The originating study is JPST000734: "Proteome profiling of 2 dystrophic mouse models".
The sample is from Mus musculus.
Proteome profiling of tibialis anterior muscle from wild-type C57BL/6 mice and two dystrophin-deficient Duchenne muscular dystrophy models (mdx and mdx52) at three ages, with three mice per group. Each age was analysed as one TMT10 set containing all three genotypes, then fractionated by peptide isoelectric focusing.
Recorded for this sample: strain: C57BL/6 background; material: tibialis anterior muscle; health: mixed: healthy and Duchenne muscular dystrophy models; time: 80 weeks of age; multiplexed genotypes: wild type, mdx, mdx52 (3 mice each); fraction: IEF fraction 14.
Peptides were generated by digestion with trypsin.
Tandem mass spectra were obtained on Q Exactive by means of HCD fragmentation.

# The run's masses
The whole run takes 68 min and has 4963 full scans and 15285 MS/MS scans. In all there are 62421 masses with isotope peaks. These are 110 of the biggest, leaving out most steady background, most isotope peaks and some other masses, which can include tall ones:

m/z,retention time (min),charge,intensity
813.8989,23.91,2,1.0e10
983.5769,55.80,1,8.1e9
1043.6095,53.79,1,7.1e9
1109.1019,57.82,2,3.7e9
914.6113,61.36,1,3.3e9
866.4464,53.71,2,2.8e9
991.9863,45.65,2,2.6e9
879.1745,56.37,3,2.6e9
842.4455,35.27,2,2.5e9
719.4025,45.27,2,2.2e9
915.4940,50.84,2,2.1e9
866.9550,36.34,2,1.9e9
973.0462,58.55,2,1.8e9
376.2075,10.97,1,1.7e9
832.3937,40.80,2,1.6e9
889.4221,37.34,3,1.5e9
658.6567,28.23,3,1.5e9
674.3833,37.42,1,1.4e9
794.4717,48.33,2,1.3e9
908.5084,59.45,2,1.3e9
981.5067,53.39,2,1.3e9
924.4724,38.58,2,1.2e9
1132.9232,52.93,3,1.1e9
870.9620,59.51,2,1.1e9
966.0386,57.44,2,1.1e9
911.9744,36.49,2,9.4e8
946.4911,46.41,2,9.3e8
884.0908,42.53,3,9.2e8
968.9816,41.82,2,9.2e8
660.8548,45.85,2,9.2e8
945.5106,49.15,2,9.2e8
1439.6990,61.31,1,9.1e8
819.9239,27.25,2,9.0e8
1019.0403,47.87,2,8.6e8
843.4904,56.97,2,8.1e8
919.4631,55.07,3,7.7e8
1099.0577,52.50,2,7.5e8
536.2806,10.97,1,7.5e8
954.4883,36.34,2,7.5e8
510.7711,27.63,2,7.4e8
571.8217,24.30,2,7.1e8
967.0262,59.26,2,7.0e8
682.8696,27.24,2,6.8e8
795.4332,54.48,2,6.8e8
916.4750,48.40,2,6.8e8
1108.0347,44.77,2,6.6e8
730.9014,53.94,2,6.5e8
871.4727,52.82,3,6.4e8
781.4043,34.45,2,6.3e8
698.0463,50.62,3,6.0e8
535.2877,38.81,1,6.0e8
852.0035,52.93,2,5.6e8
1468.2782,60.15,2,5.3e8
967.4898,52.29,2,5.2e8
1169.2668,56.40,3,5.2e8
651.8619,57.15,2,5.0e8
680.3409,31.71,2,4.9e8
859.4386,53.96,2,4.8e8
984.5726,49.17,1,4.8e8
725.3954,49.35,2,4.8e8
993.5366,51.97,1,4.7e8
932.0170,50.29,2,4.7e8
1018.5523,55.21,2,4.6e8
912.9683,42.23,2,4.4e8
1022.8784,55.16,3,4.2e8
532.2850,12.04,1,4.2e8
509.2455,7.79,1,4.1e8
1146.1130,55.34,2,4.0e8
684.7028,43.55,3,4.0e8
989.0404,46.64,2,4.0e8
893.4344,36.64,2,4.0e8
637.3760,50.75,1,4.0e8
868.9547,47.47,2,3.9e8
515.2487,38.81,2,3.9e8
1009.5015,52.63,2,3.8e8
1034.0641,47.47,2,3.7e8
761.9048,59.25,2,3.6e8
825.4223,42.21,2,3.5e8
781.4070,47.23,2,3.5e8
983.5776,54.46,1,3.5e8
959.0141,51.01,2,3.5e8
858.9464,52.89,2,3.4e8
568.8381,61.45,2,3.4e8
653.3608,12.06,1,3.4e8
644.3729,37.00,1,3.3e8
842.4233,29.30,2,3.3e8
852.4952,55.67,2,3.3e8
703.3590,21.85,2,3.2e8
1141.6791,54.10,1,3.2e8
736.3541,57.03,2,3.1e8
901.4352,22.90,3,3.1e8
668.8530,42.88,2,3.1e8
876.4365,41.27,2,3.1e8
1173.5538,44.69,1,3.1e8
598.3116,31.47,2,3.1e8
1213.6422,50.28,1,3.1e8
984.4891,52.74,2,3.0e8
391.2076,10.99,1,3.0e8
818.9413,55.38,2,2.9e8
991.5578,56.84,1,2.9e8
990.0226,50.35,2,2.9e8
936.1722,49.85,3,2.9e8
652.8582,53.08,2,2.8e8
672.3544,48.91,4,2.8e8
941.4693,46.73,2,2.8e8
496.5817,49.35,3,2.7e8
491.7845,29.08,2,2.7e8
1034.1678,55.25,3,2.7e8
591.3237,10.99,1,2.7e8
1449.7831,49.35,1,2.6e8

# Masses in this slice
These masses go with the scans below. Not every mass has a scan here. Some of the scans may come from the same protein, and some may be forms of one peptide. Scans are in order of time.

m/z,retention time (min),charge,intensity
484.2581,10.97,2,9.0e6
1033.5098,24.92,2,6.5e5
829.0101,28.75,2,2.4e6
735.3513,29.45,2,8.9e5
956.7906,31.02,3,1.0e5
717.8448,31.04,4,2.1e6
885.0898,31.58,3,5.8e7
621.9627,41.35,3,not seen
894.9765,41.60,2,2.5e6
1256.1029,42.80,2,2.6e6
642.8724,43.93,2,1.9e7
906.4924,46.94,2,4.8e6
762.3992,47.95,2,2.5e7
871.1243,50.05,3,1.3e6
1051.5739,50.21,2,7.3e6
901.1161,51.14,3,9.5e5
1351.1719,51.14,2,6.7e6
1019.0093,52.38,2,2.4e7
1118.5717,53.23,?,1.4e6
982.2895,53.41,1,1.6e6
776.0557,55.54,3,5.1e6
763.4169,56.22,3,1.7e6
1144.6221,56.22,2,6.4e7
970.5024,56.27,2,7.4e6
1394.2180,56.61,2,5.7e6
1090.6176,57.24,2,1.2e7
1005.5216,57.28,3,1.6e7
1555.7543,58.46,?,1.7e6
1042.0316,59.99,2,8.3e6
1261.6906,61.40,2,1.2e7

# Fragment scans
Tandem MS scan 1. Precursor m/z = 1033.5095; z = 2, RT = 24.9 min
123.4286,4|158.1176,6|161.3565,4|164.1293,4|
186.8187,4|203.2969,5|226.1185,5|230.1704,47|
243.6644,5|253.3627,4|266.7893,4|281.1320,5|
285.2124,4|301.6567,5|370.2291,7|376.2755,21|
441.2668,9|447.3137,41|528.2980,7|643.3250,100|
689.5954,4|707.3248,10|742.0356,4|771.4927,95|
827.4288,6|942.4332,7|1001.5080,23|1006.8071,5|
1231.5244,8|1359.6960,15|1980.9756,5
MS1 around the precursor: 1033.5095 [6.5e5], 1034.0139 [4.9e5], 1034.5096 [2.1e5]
Ions assigned: 376.28 = y1 +K(+229.16), 447.31 = y2 +A, 771.49 = y5 +PQV, 1359.70 = y11, 707.32 = b5, 370.23 = b2-CH4SO, 441.27 = b3-CH4SO, 528.30 = b4-CH4SO, 643.33 = b5-CH4SO, 942.43 = b8-CH4SO, 1231.52 = b11-CH4SO, 1001.51 = prec-CH4SO(2+), 230.17 = cleaved tag
First choice: (+229.16)-M(+15.99)GASDPSDSSDPQVAK(+229.16) (strong)
Protein: Titin (Ttn, A2ASS6)

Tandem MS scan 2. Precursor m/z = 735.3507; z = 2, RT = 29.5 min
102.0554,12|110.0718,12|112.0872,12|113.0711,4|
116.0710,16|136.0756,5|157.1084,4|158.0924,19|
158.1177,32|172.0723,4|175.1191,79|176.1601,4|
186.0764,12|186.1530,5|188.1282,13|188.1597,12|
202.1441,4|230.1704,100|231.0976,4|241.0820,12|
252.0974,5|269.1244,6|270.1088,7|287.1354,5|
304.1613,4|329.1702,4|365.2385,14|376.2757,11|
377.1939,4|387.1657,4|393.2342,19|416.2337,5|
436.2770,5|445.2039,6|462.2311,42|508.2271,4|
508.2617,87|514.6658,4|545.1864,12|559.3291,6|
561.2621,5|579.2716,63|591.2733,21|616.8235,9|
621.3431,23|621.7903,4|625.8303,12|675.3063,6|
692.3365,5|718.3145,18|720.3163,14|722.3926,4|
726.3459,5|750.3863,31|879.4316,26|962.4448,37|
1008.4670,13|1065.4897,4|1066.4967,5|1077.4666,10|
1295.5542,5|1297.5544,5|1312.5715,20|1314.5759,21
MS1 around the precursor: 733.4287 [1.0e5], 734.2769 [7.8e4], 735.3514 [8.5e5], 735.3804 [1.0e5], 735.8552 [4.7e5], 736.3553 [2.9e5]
Ions assigned: 175.12 = y1 +R, 304.16 = y2 +E, 462.23 = y4 +GT, 591.27 = y5 +E, 720.32 = y6 +E, 962.44 = y8 +IE, 1077.47 = y9 +D, 393.23 = b1 +(+229.16)-Y, 508.26 = b2 +D, 621.34 = b3 +I, 750.39 = b4 +E, 879.43 = b5 +E, 1008.47 = b6 +E, 1065.49 = b7 +G, 157.11 = y1-H2O, 158.09 = y1-NH3, 287.14 = y2-NH3, 445.20 = y4-NH3, 365.24 = a1, 722.39 = a4, 726.35 = prec-H2O(2+), 231.10 = TE internal, 102.06 = imm(E), 112.09 = imm(R-NH3), 136.08 = imm(Y), 230.17 = cleaved tag, 1066.50 = b7 iso1
First choice: (+229.16)-YDIEEEGTER (very strong)
Protein: Obscurin (Obscn, A2AAJ9)

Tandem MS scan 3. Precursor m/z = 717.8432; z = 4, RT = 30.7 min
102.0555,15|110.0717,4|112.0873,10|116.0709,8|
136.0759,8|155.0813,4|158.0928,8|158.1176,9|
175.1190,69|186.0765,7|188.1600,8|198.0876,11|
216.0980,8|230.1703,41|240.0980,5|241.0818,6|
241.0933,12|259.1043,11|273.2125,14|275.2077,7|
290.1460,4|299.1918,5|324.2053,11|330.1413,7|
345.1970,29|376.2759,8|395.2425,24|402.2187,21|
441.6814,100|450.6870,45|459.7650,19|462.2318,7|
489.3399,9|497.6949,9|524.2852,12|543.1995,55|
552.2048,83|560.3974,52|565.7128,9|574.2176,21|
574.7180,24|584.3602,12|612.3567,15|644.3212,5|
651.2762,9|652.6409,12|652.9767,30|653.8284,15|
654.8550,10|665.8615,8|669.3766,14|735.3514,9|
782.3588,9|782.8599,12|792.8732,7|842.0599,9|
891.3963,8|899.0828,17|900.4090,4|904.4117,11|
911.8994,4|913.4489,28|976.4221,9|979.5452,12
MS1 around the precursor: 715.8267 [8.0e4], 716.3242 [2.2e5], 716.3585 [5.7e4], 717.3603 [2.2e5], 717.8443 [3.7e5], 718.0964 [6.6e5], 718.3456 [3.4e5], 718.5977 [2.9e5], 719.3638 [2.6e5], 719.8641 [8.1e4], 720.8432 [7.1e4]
Ions assigned: 175.12 = y1 +R, 290.15 = y2 +D, 324.21 = y3(2+) +K(+229.16), 395.24 = y5(2+) +AA, 459.77 = y6(2+) +E, 524.29 = y7(2+) +E, 652.64 = y14(3+), 842.06 = y20(3+), 345.20 = b1 +(+229.16)-D, 402.22 = b2 +G, 612.36 = b4 +PL, 669.38 = b5 +G, 913.45 = b7 +ED, 782.36 = b12(2+), 158.09 = y1-NH3, 644.32 = y9-H2O(2+), 584.36 = a4, 102.06 = imm(E), 112.09 = imm(R-NH3), 136.08 = imm(Y), 230.17 = cleaved tag, 782.86 = b12(2+) iso1
First choice: (+229.16)-DGPLGEDSERYDEEEEAAK(+229.16)DR (very strong)
Protein: Glycogen [starch] synthase, muscle (Gys1, Q9Z1E4)

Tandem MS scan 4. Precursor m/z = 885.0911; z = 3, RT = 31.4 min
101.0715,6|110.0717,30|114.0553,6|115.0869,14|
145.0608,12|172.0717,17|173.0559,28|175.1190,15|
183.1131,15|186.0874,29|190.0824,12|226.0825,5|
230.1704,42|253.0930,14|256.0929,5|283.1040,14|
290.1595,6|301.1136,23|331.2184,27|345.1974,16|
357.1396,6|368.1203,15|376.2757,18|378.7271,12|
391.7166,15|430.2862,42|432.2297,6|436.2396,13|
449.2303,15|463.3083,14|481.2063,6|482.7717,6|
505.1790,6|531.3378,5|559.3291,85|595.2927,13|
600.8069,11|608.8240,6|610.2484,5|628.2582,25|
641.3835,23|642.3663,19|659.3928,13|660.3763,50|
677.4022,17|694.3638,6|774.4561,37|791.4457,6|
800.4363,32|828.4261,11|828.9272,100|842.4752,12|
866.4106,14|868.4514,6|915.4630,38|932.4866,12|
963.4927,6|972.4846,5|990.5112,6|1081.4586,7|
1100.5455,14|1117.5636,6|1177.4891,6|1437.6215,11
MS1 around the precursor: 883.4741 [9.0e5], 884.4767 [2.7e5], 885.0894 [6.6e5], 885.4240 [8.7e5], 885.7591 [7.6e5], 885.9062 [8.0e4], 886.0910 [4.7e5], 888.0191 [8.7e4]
Ions assigned: 628.26 = y5, 1081.46 = y9, 1437.62 = y12 +INE, 331.22 = b1 +(+229.16)-T, 430.29 = b2 +V, 559.33 = b3 +E, 660.38 = b4 +T, 932.49 = b6 +R(+0.98)D, 1117.56 = b8 +GQ, 608.82 = b9(2+) +V, 610.25 = y5-H2O, 642.37 = b4-H2O, 800.44 = b5-NH3, 915.46 = b6-NH3, 972.48 = b7-NH3, 1100.55 = b8-NH3, 828.43 = b13-H2O(2+), 828.93 = b13-NH3(2+), 531.34 = a3, 145.06 = DG-CO internal, 173.06 = DG internal, 186.09 = GQ internal, 253.09 = HD internal, 301.11 = DGQ internal, 368.12 = HDD internal, 481.21 = HDDL internal, 505.18 = HHDD internal, 101.07 = imm(Q), 110.07 = imm(H), 230.17 = cleaved tag
First choice: (+229.16)-TVETR(+0.98)DGQVINETSQHHDDLE (weak)
Protein: Vimentin (Vim, P20152), if the peptide is right

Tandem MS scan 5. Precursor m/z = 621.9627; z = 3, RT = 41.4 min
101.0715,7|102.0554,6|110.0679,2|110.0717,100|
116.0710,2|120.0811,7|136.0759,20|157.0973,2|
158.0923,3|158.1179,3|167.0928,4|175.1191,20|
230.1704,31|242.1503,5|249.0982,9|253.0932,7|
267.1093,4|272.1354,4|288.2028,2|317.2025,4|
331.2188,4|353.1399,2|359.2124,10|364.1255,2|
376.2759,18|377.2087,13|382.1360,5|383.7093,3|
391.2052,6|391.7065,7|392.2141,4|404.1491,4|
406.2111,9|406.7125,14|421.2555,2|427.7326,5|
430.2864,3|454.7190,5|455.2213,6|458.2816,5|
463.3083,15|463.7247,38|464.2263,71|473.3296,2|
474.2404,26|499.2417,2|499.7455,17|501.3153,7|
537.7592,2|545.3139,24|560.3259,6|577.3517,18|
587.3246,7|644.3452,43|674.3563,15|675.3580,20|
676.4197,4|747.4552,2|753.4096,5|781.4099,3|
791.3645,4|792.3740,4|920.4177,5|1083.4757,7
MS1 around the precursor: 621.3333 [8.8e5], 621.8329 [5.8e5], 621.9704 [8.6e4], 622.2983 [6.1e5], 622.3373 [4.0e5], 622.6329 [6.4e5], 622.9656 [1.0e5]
Ions assigned: no assignments
First choice: unidentified

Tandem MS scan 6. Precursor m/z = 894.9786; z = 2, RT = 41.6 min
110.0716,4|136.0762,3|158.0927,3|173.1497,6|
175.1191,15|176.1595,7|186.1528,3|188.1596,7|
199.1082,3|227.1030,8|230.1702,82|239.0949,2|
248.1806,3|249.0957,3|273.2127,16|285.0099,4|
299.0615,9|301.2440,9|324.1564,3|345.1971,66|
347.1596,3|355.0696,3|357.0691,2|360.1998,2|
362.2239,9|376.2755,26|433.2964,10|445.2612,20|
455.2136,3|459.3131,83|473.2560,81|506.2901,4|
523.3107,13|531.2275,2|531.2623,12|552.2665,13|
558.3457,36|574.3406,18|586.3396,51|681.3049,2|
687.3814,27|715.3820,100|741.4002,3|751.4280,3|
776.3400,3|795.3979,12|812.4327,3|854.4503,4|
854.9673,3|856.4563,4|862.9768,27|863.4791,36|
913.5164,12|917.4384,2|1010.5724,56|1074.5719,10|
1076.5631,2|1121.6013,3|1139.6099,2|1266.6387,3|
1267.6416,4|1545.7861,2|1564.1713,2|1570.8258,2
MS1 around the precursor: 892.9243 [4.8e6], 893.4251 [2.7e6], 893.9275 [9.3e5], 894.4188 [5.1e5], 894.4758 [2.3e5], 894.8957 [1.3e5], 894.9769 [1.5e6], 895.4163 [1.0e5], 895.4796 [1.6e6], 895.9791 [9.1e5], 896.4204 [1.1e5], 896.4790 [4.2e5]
Ions assigned: 376.28 = y1 +K(+229.16), 523.31 = y2 +M(+15.99), 751.43 = y4 +ID, 1074.57 = y7 +PPE, 345.20 = b1 +(+229.16)-D, 473.26 = b2 +Q, 586.34 = b3 +L, 715.38 = b4 +E, 812.43 = b5 +P, 1266.64 = b9, 459.31 = y2-CH4SO, 574.34 = y3-CH4SO, 913.52 = y6-CH4SO, 1010.57 = y7-CH4SO, 1139.61 = y8-CH4SO, 445.26 = a2, 558.35 = a3, 862.98 = prec-CH4SO(2+), 199.11 = EP-CO internal, 227.10 = EP internal, 324.16 = EPP internal, 455.21 = PEID internal, 552.27 = PPEID internal, 230.17 = cleaved tag, 863.48 = prec-CH4SO(2+) iso1, 1267.64 = b9 iso1
First choice: (+229.16)-DQLEPPEIDM(+15.99)K(+229.16) (very strong)
Protein: Titin (Ttn, A2ASS6)

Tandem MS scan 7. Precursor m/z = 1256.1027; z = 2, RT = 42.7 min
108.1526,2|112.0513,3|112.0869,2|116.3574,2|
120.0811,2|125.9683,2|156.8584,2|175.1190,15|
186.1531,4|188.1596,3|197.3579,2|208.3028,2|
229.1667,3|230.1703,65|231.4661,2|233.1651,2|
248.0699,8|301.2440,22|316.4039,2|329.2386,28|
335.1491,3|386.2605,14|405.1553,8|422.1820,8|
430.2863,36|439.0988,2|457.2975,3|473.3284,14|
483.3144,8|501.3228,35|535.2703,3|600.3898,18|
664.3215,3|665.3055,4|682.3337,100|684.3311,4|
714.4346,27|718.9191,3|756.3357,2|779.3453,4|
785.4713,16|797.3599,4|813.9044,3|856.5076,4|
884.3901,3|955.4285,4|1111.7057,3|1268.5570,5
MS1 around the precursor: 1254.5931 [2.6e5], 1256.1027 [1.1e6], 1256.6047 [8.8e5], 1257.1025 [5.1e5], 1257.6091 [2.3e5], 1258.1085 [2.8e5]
Ions assigned: 175.12 = y1 +R, 335.15 = y2 +C(+57.02), 422.18 = y3 +S, 535.27 = y4 +I, 682.33 = y5 +F, 797.36 = y6 +N(+0.98), 884.39 = y7 +S, 955.43 = y8 +A, 1268.56 = y11 +PSE, 329.24 = b1 +(+229.16)-V, 430.29 = b2 +T, 501.32 = b3 +A, 600.39 = b4 +V, 714.43 = b5 +N, 785.47 = b6 +A, 856.51 = b7 +A, 405.16 = y3-NH3, 664.32 = y5-H2O, 665.31 = y5-NH3, 779.35 = y6-H2O, 483.31 = b3-H2O, 301.24 = a1, 473.33 = a3, 248.07 = SC(+57.02) internal, 112.09 = imm(R-NH3), 120.08 = imm(F), 230.17 = cleaved tag
First choice: (+229.16)-VTAVNAAGNSEPSEASN(+0.98)FISC(+57.02)R (very strong)
Protein: Titin (Ttn, A2ASS6)

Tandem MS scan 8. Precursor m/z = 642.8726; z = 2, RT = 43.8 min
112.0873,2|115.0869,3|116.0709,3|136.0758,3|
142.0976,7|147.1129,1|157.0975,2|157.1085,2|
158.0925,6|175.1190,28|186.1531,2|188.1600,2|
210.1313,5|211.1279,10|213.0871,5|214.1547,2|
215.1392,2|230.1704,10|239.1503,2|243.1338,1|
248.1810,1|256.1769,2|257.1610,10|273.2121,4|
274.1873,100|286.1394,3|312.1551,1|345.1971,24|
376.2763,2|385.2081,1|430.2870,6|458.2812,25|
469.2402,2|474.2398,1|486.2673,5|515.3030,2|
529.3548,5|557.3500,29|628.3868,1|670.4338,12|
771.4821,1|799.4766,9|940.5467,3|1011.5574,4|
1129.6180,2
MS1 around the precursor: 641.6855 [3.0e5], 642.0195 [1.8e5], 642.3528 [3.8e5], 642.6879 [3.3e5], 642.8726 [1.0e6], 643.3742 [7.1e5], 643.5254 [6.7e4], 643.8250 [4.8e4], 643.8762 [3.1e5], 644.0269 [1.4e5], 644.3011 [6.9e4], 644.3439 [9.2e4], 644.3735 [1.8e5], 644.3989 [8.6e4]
Ions assigned: 175.12 = y1 +R, 274.19 = y2 +V, 486.27 = y4 +PD, 940.55 = y8, 345.20 = b1 +(+229.16)-D, 458.28 = b2 +L, 557.35 = b3 +V, 670.43 = b4 +I, 799.48 = b5 +E, 1011.56 = b7 +PD, 157.11 = y1-H2O, 158.09 = y1-NH3, 256.18 = y2-H2O, 257.16 = y2-NH3, 469.24 = y4-NH3, 430.29 = a2, 529.35 = a3, 771.48 = a5, 213.09 = PD internal, 215.14 = IE-CO internal, 243.13 = IE internal, 312.16 = PDV internal, 112.09 = imm(R-NH3), 230.17 = cleaved tag
First choice: (+229.16)-DLVIEPDVR (strong)

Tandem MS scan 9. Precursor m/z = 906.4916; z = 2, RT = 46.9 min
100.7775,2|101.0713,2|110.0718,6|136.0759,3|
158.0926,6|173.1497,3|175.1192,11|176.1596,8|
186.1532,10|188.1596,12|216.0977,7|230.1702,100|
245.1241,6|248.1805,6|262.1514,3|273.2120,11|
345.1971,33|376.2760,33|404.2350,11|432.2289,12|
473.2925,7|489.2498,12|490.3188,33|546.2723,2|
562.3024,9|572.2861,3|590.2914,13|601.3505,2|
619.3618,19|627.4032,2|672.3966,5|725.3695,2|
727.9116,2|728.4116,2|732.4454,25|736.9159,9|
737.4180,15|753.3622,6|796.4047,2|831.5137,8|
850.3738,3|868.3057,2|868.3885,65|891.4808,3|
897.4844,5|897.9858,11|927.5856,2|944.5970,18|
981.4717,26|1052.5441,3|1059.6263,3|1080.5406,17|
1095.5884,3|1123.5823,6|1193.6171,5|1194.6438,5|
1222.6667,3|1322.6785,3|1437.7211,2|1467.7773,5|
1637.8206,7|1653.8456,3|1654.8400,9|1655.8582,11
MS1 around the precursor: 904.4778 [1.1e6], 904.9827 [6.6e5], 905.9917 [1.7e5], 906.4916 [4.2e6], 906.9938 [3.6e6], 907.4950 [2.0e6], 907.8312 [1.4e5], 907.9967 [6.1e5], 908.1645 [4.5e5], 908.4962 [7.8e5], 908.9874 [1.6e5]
Ions assigned: 376.28 = y1 +K(+229.16), 490.32 = y2 +N, 619.36 = y3 +E, 732.45 = y4 +L, 831.51 = y5 +V, 944.60 = y6 +L, 1059.63 = y7 +D, 1467.78 = y11, 345.20 = b1 +(+229.16)-D, 432.23 = b2 +S, 489.25 = b3 +G, 753.36 = b5 +TY, 868.39 = b6 +D, 981.47 = b7 +L, 1080.54 = b8 +V, 1193.62 = b9 +L, 1322.68 = b10 +E, 473.29 = y2-NH3, 601.35 = y3-H2O, 572.29 = b4-H2O, 850.37 = b6-H2O, 404.24 = a2, 725.37 = a5, 1052.54 = a8, 897.48 = prec-H2O(2+), 897.99 = prec-NH3(2+), 136.08 = imm(Y), 230.17 = cleaved tag
First choice: (+229.16)-DSGTYDLVLENK(+229.16) (very strong)
Protein: Titin (Ttn, A2ASS6)

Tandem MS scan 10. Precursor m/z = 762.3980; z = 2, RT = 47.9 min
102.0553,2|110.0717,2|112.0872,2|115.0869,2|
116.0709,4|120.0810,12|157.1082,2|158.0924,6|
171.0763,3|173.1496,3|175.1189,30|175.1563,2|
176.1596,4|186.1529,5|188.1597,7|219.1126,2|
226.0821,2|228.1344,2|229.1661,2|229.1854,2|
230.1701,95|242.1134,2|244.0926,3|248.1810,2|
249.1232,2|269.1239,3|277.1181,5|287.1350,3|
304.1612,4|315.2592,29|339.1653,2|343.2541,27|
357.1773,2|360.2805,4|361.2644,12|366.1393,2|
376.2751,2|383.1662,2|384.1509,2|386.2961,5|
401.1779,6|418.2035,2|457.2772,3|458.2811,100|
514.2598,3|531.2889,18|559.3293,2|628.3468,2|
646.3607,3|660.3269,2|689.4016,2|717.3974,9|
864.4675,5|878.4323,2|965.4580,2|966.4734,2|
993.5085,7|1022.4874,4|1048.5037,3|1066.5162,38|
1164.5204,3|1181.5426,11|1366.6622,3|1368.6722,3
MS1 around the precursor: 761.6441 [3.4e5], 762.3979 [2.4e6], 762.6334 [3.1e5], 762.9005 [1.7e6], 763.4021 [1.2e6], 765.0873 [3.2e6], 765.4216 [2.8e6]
Ions assigned: 175.12 = y1 +R, 304.16 = y2 +E, 418.20 = y3 +N, 531.29 = y4 +L, 660.33 = y5 +E, 878.43 = y7 +AF, 1066.52 = y9 +TS, 1181.54 = y10 +N(+0.98), 343.25 = b1 +(+229.16)-I, 458.28 = b2 +N(+0.98), 559.33 = b3 +T, 646.36 = b4 +S, 717.40 = b5 +A, 864.47 = b6 +F, 993.51 = b7 +E, 157.11 = y1-H2O, 158.09 = y1-NH3, 287.14 = y2-NH3, 401.18 = y3-NH3, 514.26 = y4-NH3, 1048.50 = y9-H2O, 1164.52 = y10-NH3, 628.35 = b4-H2O, 315.26 = a1, 689.40 = a5, 219.11 = AF internal, 226.08 = NE-H2O internal, 228.13 = LN internal, 244.09 = NE internal, 249.12 = FE-CO internal, 277.12 = FE internal, 339.17 = ELN-H2O internal, 357.18 = ELN internal, 102.06 = imm(E), 112.09 = imm(R-NH3), 120.08 = imm(F), 230.17 = cleaved tag
First choice: (+229.16)-IN(+0.98)TSAFELNER (very strong)
Protein: Titin (Ttn, A2ASS6)

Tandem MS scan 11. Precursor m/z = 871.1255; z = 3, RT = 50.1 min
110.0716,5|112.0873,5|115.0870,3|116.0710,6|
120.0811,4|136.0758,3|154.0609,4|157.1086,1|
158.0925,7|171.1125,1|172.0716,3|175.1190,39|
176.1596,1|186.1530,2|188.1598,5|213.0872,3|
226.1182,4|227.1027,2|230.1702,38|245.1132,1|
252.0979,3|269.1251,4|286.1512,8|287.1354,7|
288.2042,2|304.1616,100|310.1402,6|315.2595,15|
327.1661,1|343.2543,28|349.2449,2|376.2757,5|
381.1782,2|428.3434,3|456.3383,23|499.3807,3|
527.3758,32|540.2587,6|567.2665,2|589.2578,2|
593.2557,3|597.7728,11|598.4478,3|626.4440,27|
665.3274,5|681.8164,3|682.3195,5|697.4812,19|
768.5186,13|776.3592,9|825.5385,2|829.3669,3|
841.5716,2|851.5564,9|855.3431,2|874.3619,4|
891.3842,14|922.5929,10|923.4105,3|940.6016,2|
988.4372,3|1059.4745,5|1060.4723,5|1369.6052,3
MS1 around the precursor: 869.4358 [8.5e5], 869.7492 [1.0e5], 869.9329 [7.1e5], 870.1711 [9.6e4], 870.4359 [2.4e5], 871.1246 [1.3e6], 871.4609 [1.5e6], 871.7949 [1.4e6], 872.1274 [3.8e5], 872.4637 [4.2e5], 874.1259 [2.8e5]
Ions assigned: 175.12 = y1 +R, 304.16 = y2 +E, 665.33 = y5 +VFD, 923.41 = y7 +EE, 540.26 = y8(2+) +R, 597.77 = y9(2+) +N(+0.98), 681.82 = y11(2+) +AP, 343.25 = b1 +(+229.16)-L, 456.34 = b2 +L, 527.38 = b3 +A, 626.44 = b4 +V, 697.48 = b5 +A, 768.52 = b6 +A, 940.60 = b8 +TA, 157.11 = y1-H2O, 158.09 = y1-NH3, 286.15 = y2-H2O, 287.14 = y2-NH3, 776.36 = y6-H2O, 589.26 = y9-NH3(2+), 851.56 = b7-H2O, 922.59 = b8-H2O, 315.26 = a1, 428.34 = a2, 499.38 = a3, 598.45 = a4, 171.11 = AV internal, 213.09 = PD internal, 310.14 = PPD internal, 381.18 = APPD internal, 593.26 = PPDAPN(+0.98) internal, 112.09 = imm(R-NH3), 120.08 = imm(F), 230.17 = cleaved tag
First choice: (+229.16)-LLAVAATAPPDAPN(+0.98)REEVFDER (very strong)
Protein: Vinculin (Vcl, Q64727)

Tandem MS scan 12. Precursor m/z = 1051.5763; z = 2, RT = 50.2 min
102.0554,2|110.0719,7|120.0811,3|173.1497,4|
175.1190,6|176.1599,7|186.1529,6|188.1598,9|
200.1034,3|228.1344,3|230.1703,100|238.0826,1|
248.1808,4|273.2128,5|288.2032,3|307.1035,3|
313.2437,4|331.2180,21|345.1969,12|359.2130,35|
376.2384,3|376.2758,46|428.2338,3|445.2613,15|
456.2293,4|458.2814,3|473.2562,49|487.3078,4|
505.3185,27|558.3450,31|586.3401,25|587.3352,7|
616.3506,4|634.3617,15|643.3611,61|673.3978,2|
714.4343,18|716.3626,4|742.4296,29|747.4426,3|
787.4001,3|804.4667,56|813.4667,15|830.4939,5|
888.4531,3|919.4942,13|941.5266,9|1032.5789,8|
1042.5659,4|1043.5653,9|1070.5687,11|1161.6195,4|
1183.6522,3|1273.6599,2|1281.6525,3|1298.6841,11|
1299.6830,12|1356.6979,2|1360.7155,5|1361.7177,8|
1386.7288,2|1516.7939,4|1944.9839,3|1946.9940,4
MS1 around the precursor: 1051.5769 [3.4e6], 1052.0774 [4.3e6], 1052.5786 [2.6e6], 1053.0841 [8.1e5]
Ions assigned: 376.28 = y1 +K(+229.16), 505.32 = y2 +E, 634.36 = y3 +E, 747.44 = y4 +L, 804.47 = y5 +G, 919.49 = y6 +D, 1032.58 = y7 +I, 1161.62 = y8 +E, 1360.72 = y10 +AQ, 1516.79 = y12 +GV, 359.21 = b1 +(+229.16)-E, 473.26 = b2 +N, 586.34 = b3 +L, 643.36 = b4 +G, 742.43 = b5 +V, 813.47 = b6 +A, 941.53 = b7 +Q, 1070.57 = b8 +E, 1183.65 = b9 +I, 1298.68 = b10 +D, 487.31 = y2-H2O, 616.35 = y3-H2O, 456.23 = b2-NH3, 1281.65 = b10-NH3, 331.22 = a1, 445.26 = a2, 558.35 = a3, 714.43 = a5, 1042.57 = prec-H2O(2+), 200.10 = AQ internal, 228.13 = NL internal, 102.06 = imm(E), 230.17 = cleaved tag, 1299.68 = b10 iso1, 1361.72 = y10 iso1
First choice: (+229.16)-ENLGVAQEIDGLEEK(+229.16) (very strong)
Protein: Coiled-coil domain-containing protein 167 (Ccdc167, Q9D162)

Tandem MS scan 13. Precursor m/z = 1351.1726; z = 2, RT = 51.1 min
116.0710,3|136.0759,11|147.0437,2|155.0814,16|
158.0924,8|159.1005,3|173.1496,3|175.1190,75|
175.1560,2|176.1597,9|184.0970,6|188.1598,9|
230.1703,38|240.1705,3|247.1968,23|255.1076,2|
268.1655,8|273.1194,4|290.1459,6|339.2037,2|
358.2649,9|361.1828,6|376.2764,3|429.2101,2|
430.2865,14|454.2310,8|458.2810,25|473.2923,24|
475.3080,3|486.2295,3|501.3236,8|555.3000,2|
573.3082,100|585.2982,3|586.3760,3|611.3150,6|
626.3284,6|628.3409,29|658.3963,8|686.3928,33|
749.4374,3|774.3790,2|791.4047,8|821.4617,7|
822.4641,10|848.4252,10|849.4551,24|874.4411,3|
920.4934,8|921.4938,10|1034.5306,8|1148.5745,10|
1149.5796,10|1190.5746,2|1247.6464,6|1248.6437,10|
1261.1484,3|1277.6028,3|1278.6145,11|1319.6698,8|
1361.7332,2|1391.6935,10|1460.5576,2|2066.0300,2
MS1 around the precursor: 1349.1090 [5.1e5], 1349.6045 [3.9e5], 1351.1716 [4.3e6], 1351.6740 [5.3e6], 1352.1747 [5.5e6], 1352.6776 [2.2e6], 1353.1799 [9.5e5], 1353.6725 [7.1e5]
Ions assigned: 175.12 = y1 +R, 290.15 = y2 +D, 361.18 = y3 +A, 628.34 = y6 +PGI, 791.40 = y7 +Y, 458.28 = b1 +(+229.16)-K(+100.02), 573.31 = b2 +D, 686.39 = b3 +L, 849.46 = b4 +Y, 920.49 = b5 +A, 1034.53 = b6 +N, 1148.57 = b7 +N, 1247.65 = b8 +V, 158.09 = y1-NH3, 273.12 = y2-NH3, 611.32 = y6-NH3, 774.38 = y7-NH3, 874.44 = y8-CH4SO, 1190.57 = y12-CH4SO, 555.30 = b2-H2O, 430.29 = a1, 658.40 = a3, 821.46 = a4, 155.08 = PG internal, 268.17 = PGI internal, 339.20 = PGIA internal, 454.23 = PGIAD internal, 136.08 = imm(Y), 230.17 = cleaved tag, 1149.58 = b7 iso1
First choice: (+229.16)-K(+100.02)DLYANNVLSGGTTM(+15.99)YPGIADR (strong)
Protein: Actin, aortic smooth muscle (Acta2, P62737) (or a close relative)

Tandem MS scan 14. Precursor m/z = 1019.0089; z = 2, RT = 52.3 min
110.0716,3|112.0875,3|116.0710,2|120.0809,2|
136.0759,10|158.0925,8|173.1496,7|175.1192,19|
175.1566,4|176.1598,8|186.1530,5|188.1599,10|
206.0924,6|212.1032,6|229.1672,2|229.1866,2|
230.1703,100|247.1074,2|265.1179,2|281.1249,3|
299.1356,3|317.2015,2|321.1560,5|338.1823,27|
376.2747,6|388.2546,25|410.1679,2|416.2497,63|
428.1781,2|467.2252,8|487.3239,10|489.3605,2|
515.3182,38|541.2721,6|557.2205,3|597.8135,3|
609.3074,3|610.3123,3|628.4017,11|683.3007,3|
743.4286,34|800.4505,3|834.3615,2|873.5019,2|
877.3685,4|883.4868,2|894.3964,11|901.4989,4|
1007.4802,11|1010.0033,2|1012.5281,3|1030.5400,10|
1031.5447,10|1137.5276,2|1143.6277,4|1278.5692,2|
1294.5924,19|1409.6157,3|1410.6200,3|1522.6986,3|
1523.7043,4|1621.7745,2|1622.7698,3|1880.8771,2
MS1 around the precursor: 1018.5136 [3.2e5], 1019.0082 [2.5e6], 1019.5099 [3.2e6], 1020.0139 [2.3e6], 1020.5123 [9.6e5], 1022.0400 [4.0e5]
Ions assigned: 175.12 = y1 +R, 338.18 = y2 +Y, 467.23 = y3 +E, 683.30 = y5 +SE, 894.40 = y7 +PN, 1007.48 = y8 +L, 1294.59 = y11 +GTE, 1409.62 = y12 +N(+0.98), 1522.70 = y13 +L, 1621.77 = y14 +V, 416.25 = b1 +(+229.16)-W, 515.32 = b2 +V, 628.40 = b3 +L, 743.43 = b4 +N(+0.98), 800.45 = b5 +G, 901.50 = b6 +T, 1030.54 = b7 +E, 1143.63 = b8 +L, 158.09 = y1-NH3, 321.16 = y2-NH3, 877.37 = y7-NH3, 883.49 = b6-H2O, 1012.53 = b7-H2O, 388.25 = a1, 487.32 = a2, 873.50 = a6, 1010.00 = prec-H2O(2+), 212.10 = PN internal, 281.12 = PNS-H2O internal, 299.14 = PNS internal, 428.18 = PNSE internal, 557.22 = PNSEE internal, 112.09 = imm(R-NH3), 136.08 = imm(Y), 230.17 = cleaved tag, 1031.54 = b7 iso1, 1410.62 = y12 iso1, 1523.70 = y13 iso1, 1622.77 = y14 iso1
First choice: (+229.16)-WVLN(+0.98)GTELPNSEEYR (very strong)
Protein: Titin (Ttn, A2ASS6)

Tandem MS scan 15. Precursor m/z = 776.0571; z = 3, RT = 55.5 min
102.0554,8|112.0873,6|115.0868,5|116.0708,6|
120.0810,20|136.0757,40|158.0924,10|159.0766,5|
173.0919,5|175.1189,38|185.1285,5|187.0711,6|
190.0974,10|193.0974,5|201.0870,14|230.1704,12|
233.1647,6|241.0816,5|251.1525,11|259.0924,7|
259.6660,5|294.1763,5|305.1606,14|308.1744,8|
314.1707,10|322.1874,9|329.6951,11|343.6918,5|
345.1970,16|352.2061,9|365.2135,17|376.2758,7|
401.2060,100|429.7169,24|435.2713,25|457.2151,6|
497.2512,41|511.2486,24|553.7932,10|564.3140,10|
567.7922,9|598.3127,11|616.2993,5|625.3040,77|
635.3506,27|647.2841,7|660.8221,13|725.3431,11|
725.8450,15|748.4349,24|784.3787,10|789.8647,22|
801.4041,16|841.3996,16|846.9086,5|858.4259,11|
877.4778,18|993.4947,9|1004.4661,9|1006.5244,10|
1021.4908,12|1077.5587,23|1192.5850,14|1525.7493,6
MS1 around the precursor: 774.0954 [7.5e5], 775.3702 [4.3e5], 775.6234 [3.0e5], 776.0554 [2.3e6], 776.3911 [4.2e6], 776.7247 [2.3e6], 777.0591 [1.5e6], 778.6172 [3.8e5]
Ions assigned: 175.12 = y1 +R, 322.19 = y2 +F, 435.27 = y3 +I, 564.31 = y4 +E, 635.35 = y5 +A, 748.43 = y6 +L, 877.48 = y7 +E, 1006.52 = y8 +E, 1077.56 = y9 +A, 1192.59 = y10 +D, 1525.75 = y13 +GYI, 345.20 = b1 +(+229.16)-D, 251.15 = b2(2+) +R, 308.17 = b3(2+) +N, 343.69 = b4(2+) +A, 801.40 = b5 +D, 401.21 = b5(2+), 858.43 = b6 +G, 429.72 = b6(2+), 1021.49 = b7 +Y, 511.25 = b7(2+), 567.79 = b8(2+) +I, 625.30 = b9(2+) +D, 660.82 = b10(2+) +A, 725.34 = b11(2+) +E, 789.86 = b12(2+) +E, 158.09 = y1-NH3, 305.16 = y2-NH3, 598.31 = b3-NH3, 784.38 = b5-NH3, 841.40 = b6-NH3, 1004.47 = b7-NH3, 616.30 = b9-H2O(2+), 993.49 = a7, 159.08 = AD-CO internal, 173.09 = AE-CO internal, 185.13 = LA internal, 187.07 = AD internal, 201.09 = AE internal, 241.08 = EE-H2O internal, 259.09 = EE internal, 314.17 = ELA internal, 457.22 = RNAD internal, 102.06 = imm(E), 112.09 = imm(R-NH3), 120.08 = imm(F), 136.08 = imm(Y), 230.17 = cleaved tag, 725.85 = b11(2+) iso1
First choice: (+229.16)-DRNADGYIDAEELAEIFR (very strong)
Protein: Troponin C, skeletal muscle (Tnnc2, P20801)

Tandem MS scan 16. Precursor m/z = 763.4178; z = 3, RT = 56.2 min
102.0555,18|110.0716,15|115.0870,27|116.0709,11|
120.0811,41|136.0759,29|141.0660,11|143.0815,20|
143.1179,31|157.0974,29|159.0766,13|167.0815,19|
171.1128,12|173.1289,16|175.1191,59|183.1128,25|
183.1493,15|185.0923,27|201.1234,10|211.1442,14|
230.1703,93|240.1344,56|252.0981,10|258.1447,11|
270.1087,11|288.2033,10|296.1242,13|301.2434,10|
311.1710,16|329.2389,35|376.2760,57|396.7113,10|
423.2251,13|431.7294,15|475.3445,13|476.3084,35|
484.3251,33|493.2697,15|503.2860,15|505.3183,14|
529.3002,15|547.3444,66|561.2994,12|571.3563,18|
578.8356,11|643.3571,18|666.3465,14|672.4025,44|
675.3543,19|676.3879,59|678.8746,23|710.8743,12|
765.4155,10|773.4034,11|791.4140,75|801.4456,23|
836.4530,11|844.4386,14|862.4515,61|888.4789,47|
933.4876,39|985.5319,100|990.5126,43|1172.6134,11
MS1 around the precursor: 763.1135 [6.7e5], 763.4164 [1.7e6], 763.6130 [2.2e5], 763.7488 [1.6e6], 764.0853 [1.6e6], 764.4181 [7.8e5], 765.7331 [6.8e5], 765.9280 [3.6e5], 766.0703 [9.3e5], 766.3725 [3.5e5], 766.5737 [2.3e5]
Ions assigned: 175.12 = y1 +R, 484.33 = y4 +PLV, 571.36 = y5 +S, 672.40 = y6 +T, 801.45 = y7 +E, 888.48 = y8 +S, 985.53 = y9 +P, 493.27 = y9(2+), 329.24 = b1 +(+229.16)-V, 476.31 = b2 +F, 547.34 = b3 +A, 676.39 = b4 +E, 791.41 = b5 +N(+0.98), 862.45 = b6 +A, 933.49 = b7 +A, 990.51 = b8 +G, 773.40 = b5-H2O, 844.44 = b6-H2O, 1172.61 = b10-H2O, 301.24 = a1, 115.09 = AA-CO internal, 143.08 = AA internal, 143.12 = GL-CO internal, 157.10 = PS-CO internal, 167.08 = PS-H2O internal, 171.11 = GL internal, 173.13 = LS-CO internal, 183.11 = LS-H2O internal, 183.15 = LP-CO internal, 185.09 = PS internal, 201.12 = LS internal, 211.14 = LP internal, 240.13 = GLS-H2O internal, 258.14 = GLS internal, 102.06 = imm(E), 120.08 = imm(F), 230.17 = cleaved tag
First choice: (+229.16)-VFAEN(+0.98)AAGLSLPSETSPLVR (very strong)
Protein: Titin (Ttn, A2ASS6)

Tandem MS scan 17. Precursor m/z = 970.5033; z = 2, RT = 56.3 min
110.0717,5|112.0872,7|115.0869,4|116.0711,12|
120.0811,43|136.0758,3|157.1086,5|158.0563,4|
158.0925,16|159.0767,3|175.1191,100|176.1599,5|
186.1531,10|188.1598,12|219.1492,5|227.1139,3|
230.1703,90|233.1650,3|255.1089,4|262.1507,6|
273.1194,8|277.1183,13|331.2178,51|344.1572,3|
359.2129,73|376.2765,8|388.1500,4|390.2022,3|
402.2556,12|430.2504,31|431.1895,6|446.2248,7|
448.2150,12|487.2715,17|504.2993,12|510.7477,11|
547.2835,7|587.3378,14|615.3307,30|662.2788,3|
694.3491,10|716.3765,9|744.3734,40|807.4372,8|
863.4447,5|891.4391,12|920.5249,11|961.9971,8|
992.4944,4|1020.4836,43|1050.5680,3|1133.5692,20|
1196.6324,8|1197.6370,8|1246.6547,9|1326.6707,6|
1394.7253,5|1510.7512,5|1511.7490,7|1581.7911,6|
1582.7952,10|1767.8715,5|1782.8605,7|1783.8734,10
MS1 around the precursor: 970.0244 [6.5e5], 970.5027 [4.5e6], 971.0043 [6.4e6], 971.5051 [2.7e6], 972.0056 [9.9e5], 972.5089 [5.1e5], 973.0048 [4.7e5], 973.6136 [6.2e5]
Ions assigned: 175.12 = y1 +R, 448.22 = y4 +SAD, 547.28 = y5 +V, 694.35 = y6 +F, 807.44 = y7 +I, 920.52 = y8 +I, 1196.63 = y10 +FE, 1510.75 = y13 +GQE, 1581.79 = y14 +A, 359.21 = b1 +(+229.16)-E, 430.25 = b2 +A, 487.27 = b3 +G, 615.33 = b4 +Q, 744.37 = b5 +E, 891.44 = b6 +F, 1020.48 = b7 +E, 1133.57 = b8 +I, 1246.65 = b9 +I, 157.11 = y1-H2O, 158.09 = y1-NH3, 273.12 = y2-NH3, 344.16 = y3-NH3, 431.19 = y4-NH3, 331.22 = a1, 402.26 = a2, 587.34 = a4, 716.38 = a5, 863.44 = a6, 992.49 = a7, 962.00 = prec-NH3(2+), 159.08 = SA internal, 277.12 = EF internal, 390.20 = FEI internal, 112.09 = imm(R-NH3), 120.08 = imm(F), 230.17 = cleaved tag, 1197.64 = y10 iso1, 1511.75 = y13 iso1, 1582.80 = y14 iso1
First choice: (+229.16)-EAGQEFEIIFVSADR (very strong)
Protein: Nucleoredoxin (Nxn, P97346)

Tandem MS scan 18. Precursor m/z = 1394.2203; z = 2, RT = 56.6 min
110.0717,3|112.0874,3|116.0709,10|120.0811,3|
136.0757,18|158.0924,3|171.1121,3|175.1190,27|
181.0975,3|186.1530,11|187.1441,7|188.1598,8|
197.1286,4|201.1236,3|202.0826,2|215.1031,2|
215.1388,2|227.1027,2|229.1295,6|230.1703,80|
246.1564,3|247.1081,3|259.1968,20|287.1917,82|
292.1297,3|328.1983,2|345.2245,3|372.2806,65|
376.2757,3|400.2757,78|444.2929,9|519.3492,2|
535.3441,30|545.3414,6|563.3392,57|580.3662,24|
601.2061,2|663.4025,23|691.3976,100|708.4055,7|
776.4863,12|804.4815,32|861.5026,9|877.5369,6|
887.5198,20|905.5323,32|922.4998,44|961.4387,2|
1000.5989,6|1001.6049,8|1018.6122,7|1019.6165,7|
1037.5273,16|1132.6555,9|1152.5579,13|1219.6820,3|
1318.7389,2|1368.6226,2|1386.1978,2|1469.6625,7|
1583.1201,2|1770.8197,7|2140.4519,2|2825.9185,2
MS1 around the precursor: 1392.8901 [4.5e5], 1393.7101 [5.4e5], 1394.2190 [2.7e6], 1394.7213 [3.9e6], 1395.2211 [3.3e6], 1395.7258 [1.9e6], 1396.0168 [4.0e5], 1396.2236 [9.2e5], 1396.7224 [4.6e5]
Ions assigned: 175.12 = y1 +R, 246.16 = y2 +A, 345.22 = y3 +V, 444.29 = y4 +V, 545.34 = y5 +T, 708.41 = y6 +Y, 922.50 = y8 +AE(+14.02), 1037.53 = y9 +D, 1152.56 = y10 +D, 1368.62 = y12 +TD, 1469.66 = y13 +T, 287.19 = b1 +(+229.16)-G, 400.28 = b2 +L, 563.34 = b3 +Y, 691.40 = b4 +Q, 804.48 = b5 +L, 905.53 = b6 +T, 1018.61 = b7 +I, 1132.66 = b8 +N, 1219.68 = b9 +S, 158.09 = y1-NH3, 229.13 = y2-NH3, 328.20 = y3-NH3, 887.52 = b6-H2O, 1000.60 = b7-H2O, 259.20 = a1, 372.28 = a2, 535.34 = a3, 663.40 = a4, 776.49 = a5, 877.54 = a6, 171.11 = VA internal, 187.14 = LT-CO internal, 197.13 = LT-H2O internal, 201.12 = VT internal, 202.08 = NS internal, 215.10 = AE(+14.02) internal, 215.14 = LT internal, 292.13 = YQ internal, 112.09 = imm(R-NH3), 136.08 = imm(Y), 230.17 = cleaved tag, 1019.62 = b7 iso1
First choice: (+229.16)-GLYQLTINSVTTDDDAE(+14.02)YTVVAR (strong)
Protein: Titin (Ttn, A2ASS6)

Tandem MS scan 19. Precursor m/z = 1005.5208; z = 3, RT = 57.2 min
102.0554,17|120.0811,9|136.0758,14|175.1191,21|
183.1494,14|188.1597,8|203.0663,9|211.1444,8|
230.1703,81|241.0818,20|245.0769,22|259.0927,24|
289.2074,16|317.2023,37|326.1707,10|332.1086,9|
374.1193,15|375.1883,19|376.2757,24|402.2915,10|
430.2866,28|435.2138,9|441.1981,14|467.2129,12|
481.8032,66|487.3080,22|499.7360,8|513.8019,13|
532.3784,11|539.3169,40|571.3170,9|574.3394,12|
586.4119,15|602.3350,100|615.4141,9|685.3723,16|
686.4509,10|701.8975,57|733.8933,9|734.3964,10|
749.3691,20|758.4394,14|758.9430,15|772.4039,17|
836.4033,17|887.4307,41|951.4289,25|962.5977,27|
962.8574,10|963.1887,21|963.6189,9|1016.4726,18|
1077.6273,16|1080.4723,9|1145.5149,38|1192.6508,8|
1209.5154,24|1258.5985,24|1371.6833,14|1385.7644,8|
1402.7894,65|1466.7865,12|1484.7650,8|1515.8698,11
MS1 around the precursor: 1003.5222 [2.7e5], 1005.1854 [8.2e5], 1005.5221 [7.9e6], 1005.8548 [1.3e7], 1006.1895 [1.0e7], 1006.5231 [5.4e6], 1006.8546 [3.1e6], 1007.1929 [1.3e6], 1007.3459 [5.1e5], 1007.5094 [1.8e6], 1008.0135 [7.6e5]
Ions assigned: 175.12 = y1 +R, 532.38 = y2 +K(+229.16), 513.80 = y6(2+), 571.32 = y7(2+) +D, 685.37 = y9(2+) +ID, 1466.79 = y10 +P, 733.89 = y10(2+), 317.20 = b1 +(+229.16)-S, 430.29 = b2 +L, 487.31 = b3 +G, 602.34 = b4 +D, 749.37 = b5 +M(+15.99), 836.40 = b6 +S, 951.43 = b7 +D, 1080.47 = b8 +E, 1209.52 = b9 +E, 615.41 = y3-CH4SO, 686.45 = y4-CH4SO, 962.60 = y6-CH4SO, 481.80 = y6-CH4SO(2+), 1077.63 = y7-CH4SO, 539.32 = y7-CH4SO(2+), 1192.65 = y8-CH4SO, 1402.79 = y10-CH4SO, 701.90 = y10-CH4SO(2+), 1515.87 = y11-CH4SO, 772.40 = b6-CH4SO, 887.43 = b7-CH4SO, 1016.47 = b8-CH4SO, 1145.51 = b9-CH4SO, 1258.60 = b10-CH4SO, 1371.68 = b11-CH4SO, 1484.77 = b12-CH4SO, 289.21 = a1, 402.29 = a2, 574.34 = a4, 326.17 = PID internal, 332.11 = SDE internal, 374.12 = DEE internal, 441.20 = PIDD internal, 102.06 = imm(E), 136.08 = imm(Y), 230.17 = cleaved tag, 734.40 = y10(2+) iso1
First choice: (+229.16)-SLGDM(+15.99)SDEELLLPIDDYLAM(+15.99)K(+229.16)R (very strong)
Protein: Titin (Ttn, A2ASS6)

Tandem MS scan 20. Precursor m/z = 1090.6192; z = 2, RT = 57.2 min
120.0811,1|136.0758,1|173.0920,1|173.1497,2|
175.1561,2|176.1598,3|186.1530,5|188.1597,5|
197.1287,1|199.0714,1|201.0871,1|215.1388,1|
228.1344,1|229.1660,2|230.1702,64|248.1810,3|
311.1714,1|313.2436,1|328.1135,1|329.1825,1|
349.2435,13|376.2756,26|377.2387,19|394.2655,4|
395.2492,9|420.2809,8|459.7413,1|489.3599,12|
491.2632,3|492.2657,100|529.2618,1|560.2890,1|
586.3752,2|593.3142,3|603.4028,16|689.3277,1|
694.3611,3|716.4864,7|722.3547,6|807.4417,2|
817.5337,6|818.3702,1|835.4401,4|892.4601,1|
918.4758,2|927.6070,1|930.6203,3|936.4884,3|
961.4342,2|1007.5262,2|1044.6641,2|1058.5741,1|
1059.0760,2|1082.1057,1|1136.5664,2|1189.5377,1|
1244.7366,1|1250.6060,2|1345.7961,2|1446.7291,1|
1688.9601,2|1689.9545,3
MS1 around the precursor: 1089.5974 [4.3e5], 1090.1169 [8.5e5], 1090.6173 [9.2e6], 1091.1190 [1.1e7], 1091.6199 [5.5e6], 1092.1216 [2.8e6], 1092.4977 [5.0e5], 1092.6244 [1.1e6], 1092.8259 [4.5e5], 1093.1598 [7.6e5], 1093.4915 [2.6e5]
Ions assigned: 376.28 = y1 +K(+229.16), 489.36 = y2 +L, 603.40 = y3 +N, 716.49 = y4 +I, 817.53 = y5 +T, 930.62 = y6 +L, 1044.66 = y7 +N, 1244.74 = y9 +AE, 1345.80 = y10 +T, 1688.96 = y13 +TEI, 377.24 = b1 +(+229.16)-F, 492.27 = b2 +N(+0.98), 593.31 = b3 +T, 722.35 = b4 +E, 835.44 = b5 +I, 936.49 = b6 +T, 1007.53 = b7 +A, 1136.57 = b8 +E, 1250.61 = b9 +N, 586.38 = y3-NH3, 918.48 = b6-H2O, 1446.73 = b11-H2O, 349.24 = a1, 694.36 = a4, 807.44 = a5, 1082.11 = prec-NH3(2+), 173.09 = TA internal, 197.13 = IT-H2O internal, 201.09 = AE internal, 215.14 = IT internal, 228.13 = NL internal, 311.17 = NLT-H2O internal, 329.18 = NLT internal, 120.08 = imm(F), 230.17 = cleaved tag, 1689.95 = y13 iso1
First choice: (+229.16)-FN(+0.98)TEITAENLTINLK(+229.16) (very strong)
Protein: Titin (Ttn, A2ASS6)

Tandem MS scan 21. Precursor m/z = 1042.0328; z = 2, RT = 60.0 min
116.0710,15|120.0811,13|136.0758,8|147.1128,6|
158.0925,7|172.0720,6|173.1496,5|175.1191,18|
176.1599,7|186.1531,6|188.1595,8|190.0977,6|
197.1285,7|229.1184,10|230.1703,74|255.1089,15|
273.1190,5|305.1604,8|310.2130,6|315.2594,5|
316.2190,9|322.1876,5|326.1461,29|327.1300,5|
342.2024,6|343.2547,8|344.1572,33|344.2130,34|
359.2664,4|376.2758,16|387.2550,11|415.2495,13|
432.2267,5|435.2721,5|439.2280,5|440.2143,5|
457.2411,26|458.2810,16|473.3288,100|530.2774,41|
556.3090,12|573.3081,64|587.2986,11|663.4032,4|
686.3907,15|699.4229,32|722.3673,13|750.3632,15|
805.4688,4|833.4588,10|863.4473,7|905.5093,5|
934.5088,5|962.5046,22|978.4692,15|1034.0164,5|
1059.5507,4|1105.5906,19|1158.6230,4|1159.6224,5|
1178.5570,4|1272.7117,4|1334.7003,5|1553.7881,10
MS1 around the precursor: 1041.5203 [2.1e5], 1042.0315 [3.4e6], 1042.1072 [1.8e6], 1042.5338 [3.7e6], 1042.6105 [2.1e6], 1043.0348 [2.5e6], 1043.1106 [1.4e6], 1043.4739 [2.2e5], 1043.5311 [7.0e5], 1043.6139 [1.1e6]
Relative to scan 15, the neutral mass is about 243.10 Da lighter. Recurring here: that scan's y1, y2 and y3.
Ions assigned: 175.12 = y1 +R, 322.19 = y2 +F, 435.27 = y3 +I, 905.51 = y7, 1105.59 = y9 +AE, 1553.79 = y13, 344.21 = b1 +(+229.16)-N, 415.25 = b2 +A, 530.28 = b3 +D, 587.30 = b4 +G, 750.36 = b5 +Y, 863.45 = b6 +I, 978.47 = b7 +D, 1178.56 = b9 +AE, 158.09 = y1-NH3, 305.16 = y2-NH3, 316.22 = a1, 387.26 = a2, 722.37 = a5, 120.08 = imm(F), 136.08 = imm(Y), 230.17 = cleaved tag
First choice: (+229.16)-NADGYIDAEE(+14.02)LAE(+14.02)IFR (strong)
Protein: Troponin C, skeletal muscle (Tnnc2, P20801)

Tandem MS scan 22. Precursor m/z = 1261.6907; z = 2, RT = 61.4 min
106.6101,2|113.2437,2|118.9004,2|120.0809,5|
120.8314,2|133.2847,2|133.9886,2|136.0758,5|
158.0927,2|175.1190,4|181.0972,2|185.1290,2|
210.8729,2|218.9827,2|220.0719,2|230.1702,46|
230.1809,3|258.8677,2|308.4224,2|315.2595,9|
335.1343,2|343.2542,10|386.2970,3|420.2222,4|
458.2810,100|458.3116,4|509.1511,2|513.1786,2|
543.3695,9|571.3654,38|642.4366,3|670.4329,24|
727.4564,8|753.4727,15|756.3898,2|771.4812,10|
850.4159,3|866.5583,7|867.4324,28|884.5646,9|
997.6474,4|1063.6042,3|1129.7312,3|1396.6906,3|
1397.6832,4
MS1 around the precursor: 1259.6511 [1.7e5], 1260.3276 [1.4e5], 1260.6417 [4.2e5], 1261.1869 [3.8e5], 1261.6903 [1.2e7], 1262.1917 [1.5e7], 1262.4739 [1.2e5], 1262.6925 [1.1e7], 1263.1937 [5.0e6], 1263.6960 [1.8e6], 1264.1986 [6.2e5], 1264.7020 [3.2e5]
Ions assigned: 175.12 = y1 +R, 420.22 = y4 +SGT, 867.43 = y8, 1396.69 = y13, 343.25 = b1 +(+229.16)-I, 458.28 = b2 +D, 571.37 = b3 +I, 670.43 = b4 +V, 771.48 = b5 +T, 884.56 = b6 +L, 997.65 = b7 +L, 158.09 = y1-NH3, 753.47 = b5-H2O, 866.56 = b6-H2O, 315.26 = a1, 543.37 = a3, 642.44 = a4, 335.13 = YGN internal, 120.08 = imm(F), 136.08 = imm(Y), 230.17 = cleaved tag, 1397.68 = y13 iso1
First choice: (+229.16)-IDIVTLLEGPIFDYGNISGTR (very strong)
Protein: Ankyrin-3 (Ank3, G5E8K5)

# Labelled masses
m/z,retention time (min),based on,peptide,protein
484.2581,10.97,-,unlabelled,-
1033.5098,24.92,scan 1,(+229.16)-M(+15.99)GASDPSDSSDPQVAK(+229.16),Ttn
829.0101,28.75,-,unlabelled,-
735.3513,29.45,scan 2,(+229.16)-YDIEEEGTER,Obscn
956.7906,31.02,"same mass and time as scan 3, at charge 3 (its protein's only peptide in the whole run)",(+229.16)-DGPLGEDSERYDEEEEAAK(+229.16)DR,Gys1 (rests on one peptide)
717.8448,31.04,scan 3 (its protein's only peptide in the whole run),(+229.16)-DGPLGEDSERYDEEEEAAK(+229.16)DR,Gys1 (rests on one peptide)
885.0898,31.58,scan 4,(+229.16)-TVETR(+0.98)DGQVINETSQHHDDLE (only a guess),"Vim, if the peptide is right"
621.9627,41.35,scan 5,unlabelled,-
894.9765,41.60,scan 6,(+229.16)-DQLEPPEIDM(+15.99)K(+229.16),Ttn
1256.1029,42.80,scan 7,(+229.16)-VTAVNAAGNSEPSEASN(+0.98)FISC(+57.02)R,Ttn
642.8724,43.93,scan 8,(+229.16)-DLVIEPDVR,-
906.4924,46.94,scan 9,(+229.16)-DSGTYDLVLENK(+229.16),Ttn
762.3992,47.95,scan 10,(+229.16)-IN(+0.98)TSAFELNER,Ttn
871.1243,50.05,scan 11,(+229.16)-LLAVAATAPPDAPN(+0.98)REEVFDER,Vcl
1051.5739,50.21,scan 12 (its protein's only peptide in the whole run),(+229.16)-ENLGVAQEIDGLEEK(+229.16),Ccdc167 (rests on one peptide)
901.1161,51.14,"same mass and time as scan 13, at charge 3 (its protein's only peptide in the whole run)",(+229.16)-K(+100.02)DLYANNVLSGGTTM(+15.99)YPGIADR,Acta2 (or a close relative) (rests on one peptide)
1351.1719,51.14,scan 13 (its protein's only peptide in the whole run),(+229.16)-K(+100.02)DLYANNVLSGGTTM(+15.99)YPGIADR,Acta2 (or a close relative) (rests on one peptide)
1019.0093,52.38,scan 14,(+229.16)-WVLN(+0.98)GTELPNSEEYR,Ttn
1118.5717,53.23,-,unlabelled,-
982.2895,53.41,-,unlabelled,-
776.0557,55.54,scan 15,(+229.16)-DRNADGYIDAEELAEIFR,Tnnc2
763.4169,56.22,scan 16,(+229.16)-VFAEN(+0.98)AAGLSLPSETSPLVR,Ttn
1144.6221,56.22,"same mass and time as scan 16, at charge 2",(+229.16)-VFAEN(+0.98)AAGLSLPSETSPLVR,Ttn
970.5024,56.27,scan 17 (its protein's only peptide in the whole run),(+229.16)-EAGQEFEIIFVSADR,Nxn (rests on one peptide)
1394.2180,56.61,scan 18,(+229.16)-GLYQLTINSVTTDDDAE(+14.02)YTVVAR,Ttn
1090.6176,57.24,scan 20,(+229.16)-FN(+0.98)TEITAENLTINLK(+229.16),Ttn
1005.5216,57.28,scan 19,(+229.16)-SLGDM(+15.99)SDEELLLPIDDYLAM(+15.99)K(+229.16)R,Ttn
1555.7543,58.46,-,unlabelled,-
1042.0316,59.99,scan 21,(+229.16)-NADGYIDAEE(+14.02)LAE(+14.02)IFR,Tnnc2
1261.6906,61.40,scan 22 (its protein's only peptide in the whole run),(+229.16)-IDIVTLLEGPIFDYGNISGTR,Ank3 (rests on one peptide)

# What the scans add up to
- Scans 1, 6, 7, 9, 10, 14, 16, 18, 19 and 20: 10 peptides of Titin (Ttn, A2ASS6). These scans cover residues 27846-27865, 27952-27967, 28258-28268, 28312-28326, 31104-31125, 31990-32001, 33125-33135, 33534-33556, 33875-33896 and 34859-34873 of its 35213 residues.
- Scans 15 and 21: 2 peptides of Troponin C, skeletal muscle (Tnnc2, P20801). These scans cover residues 104-121 of its 160 residues.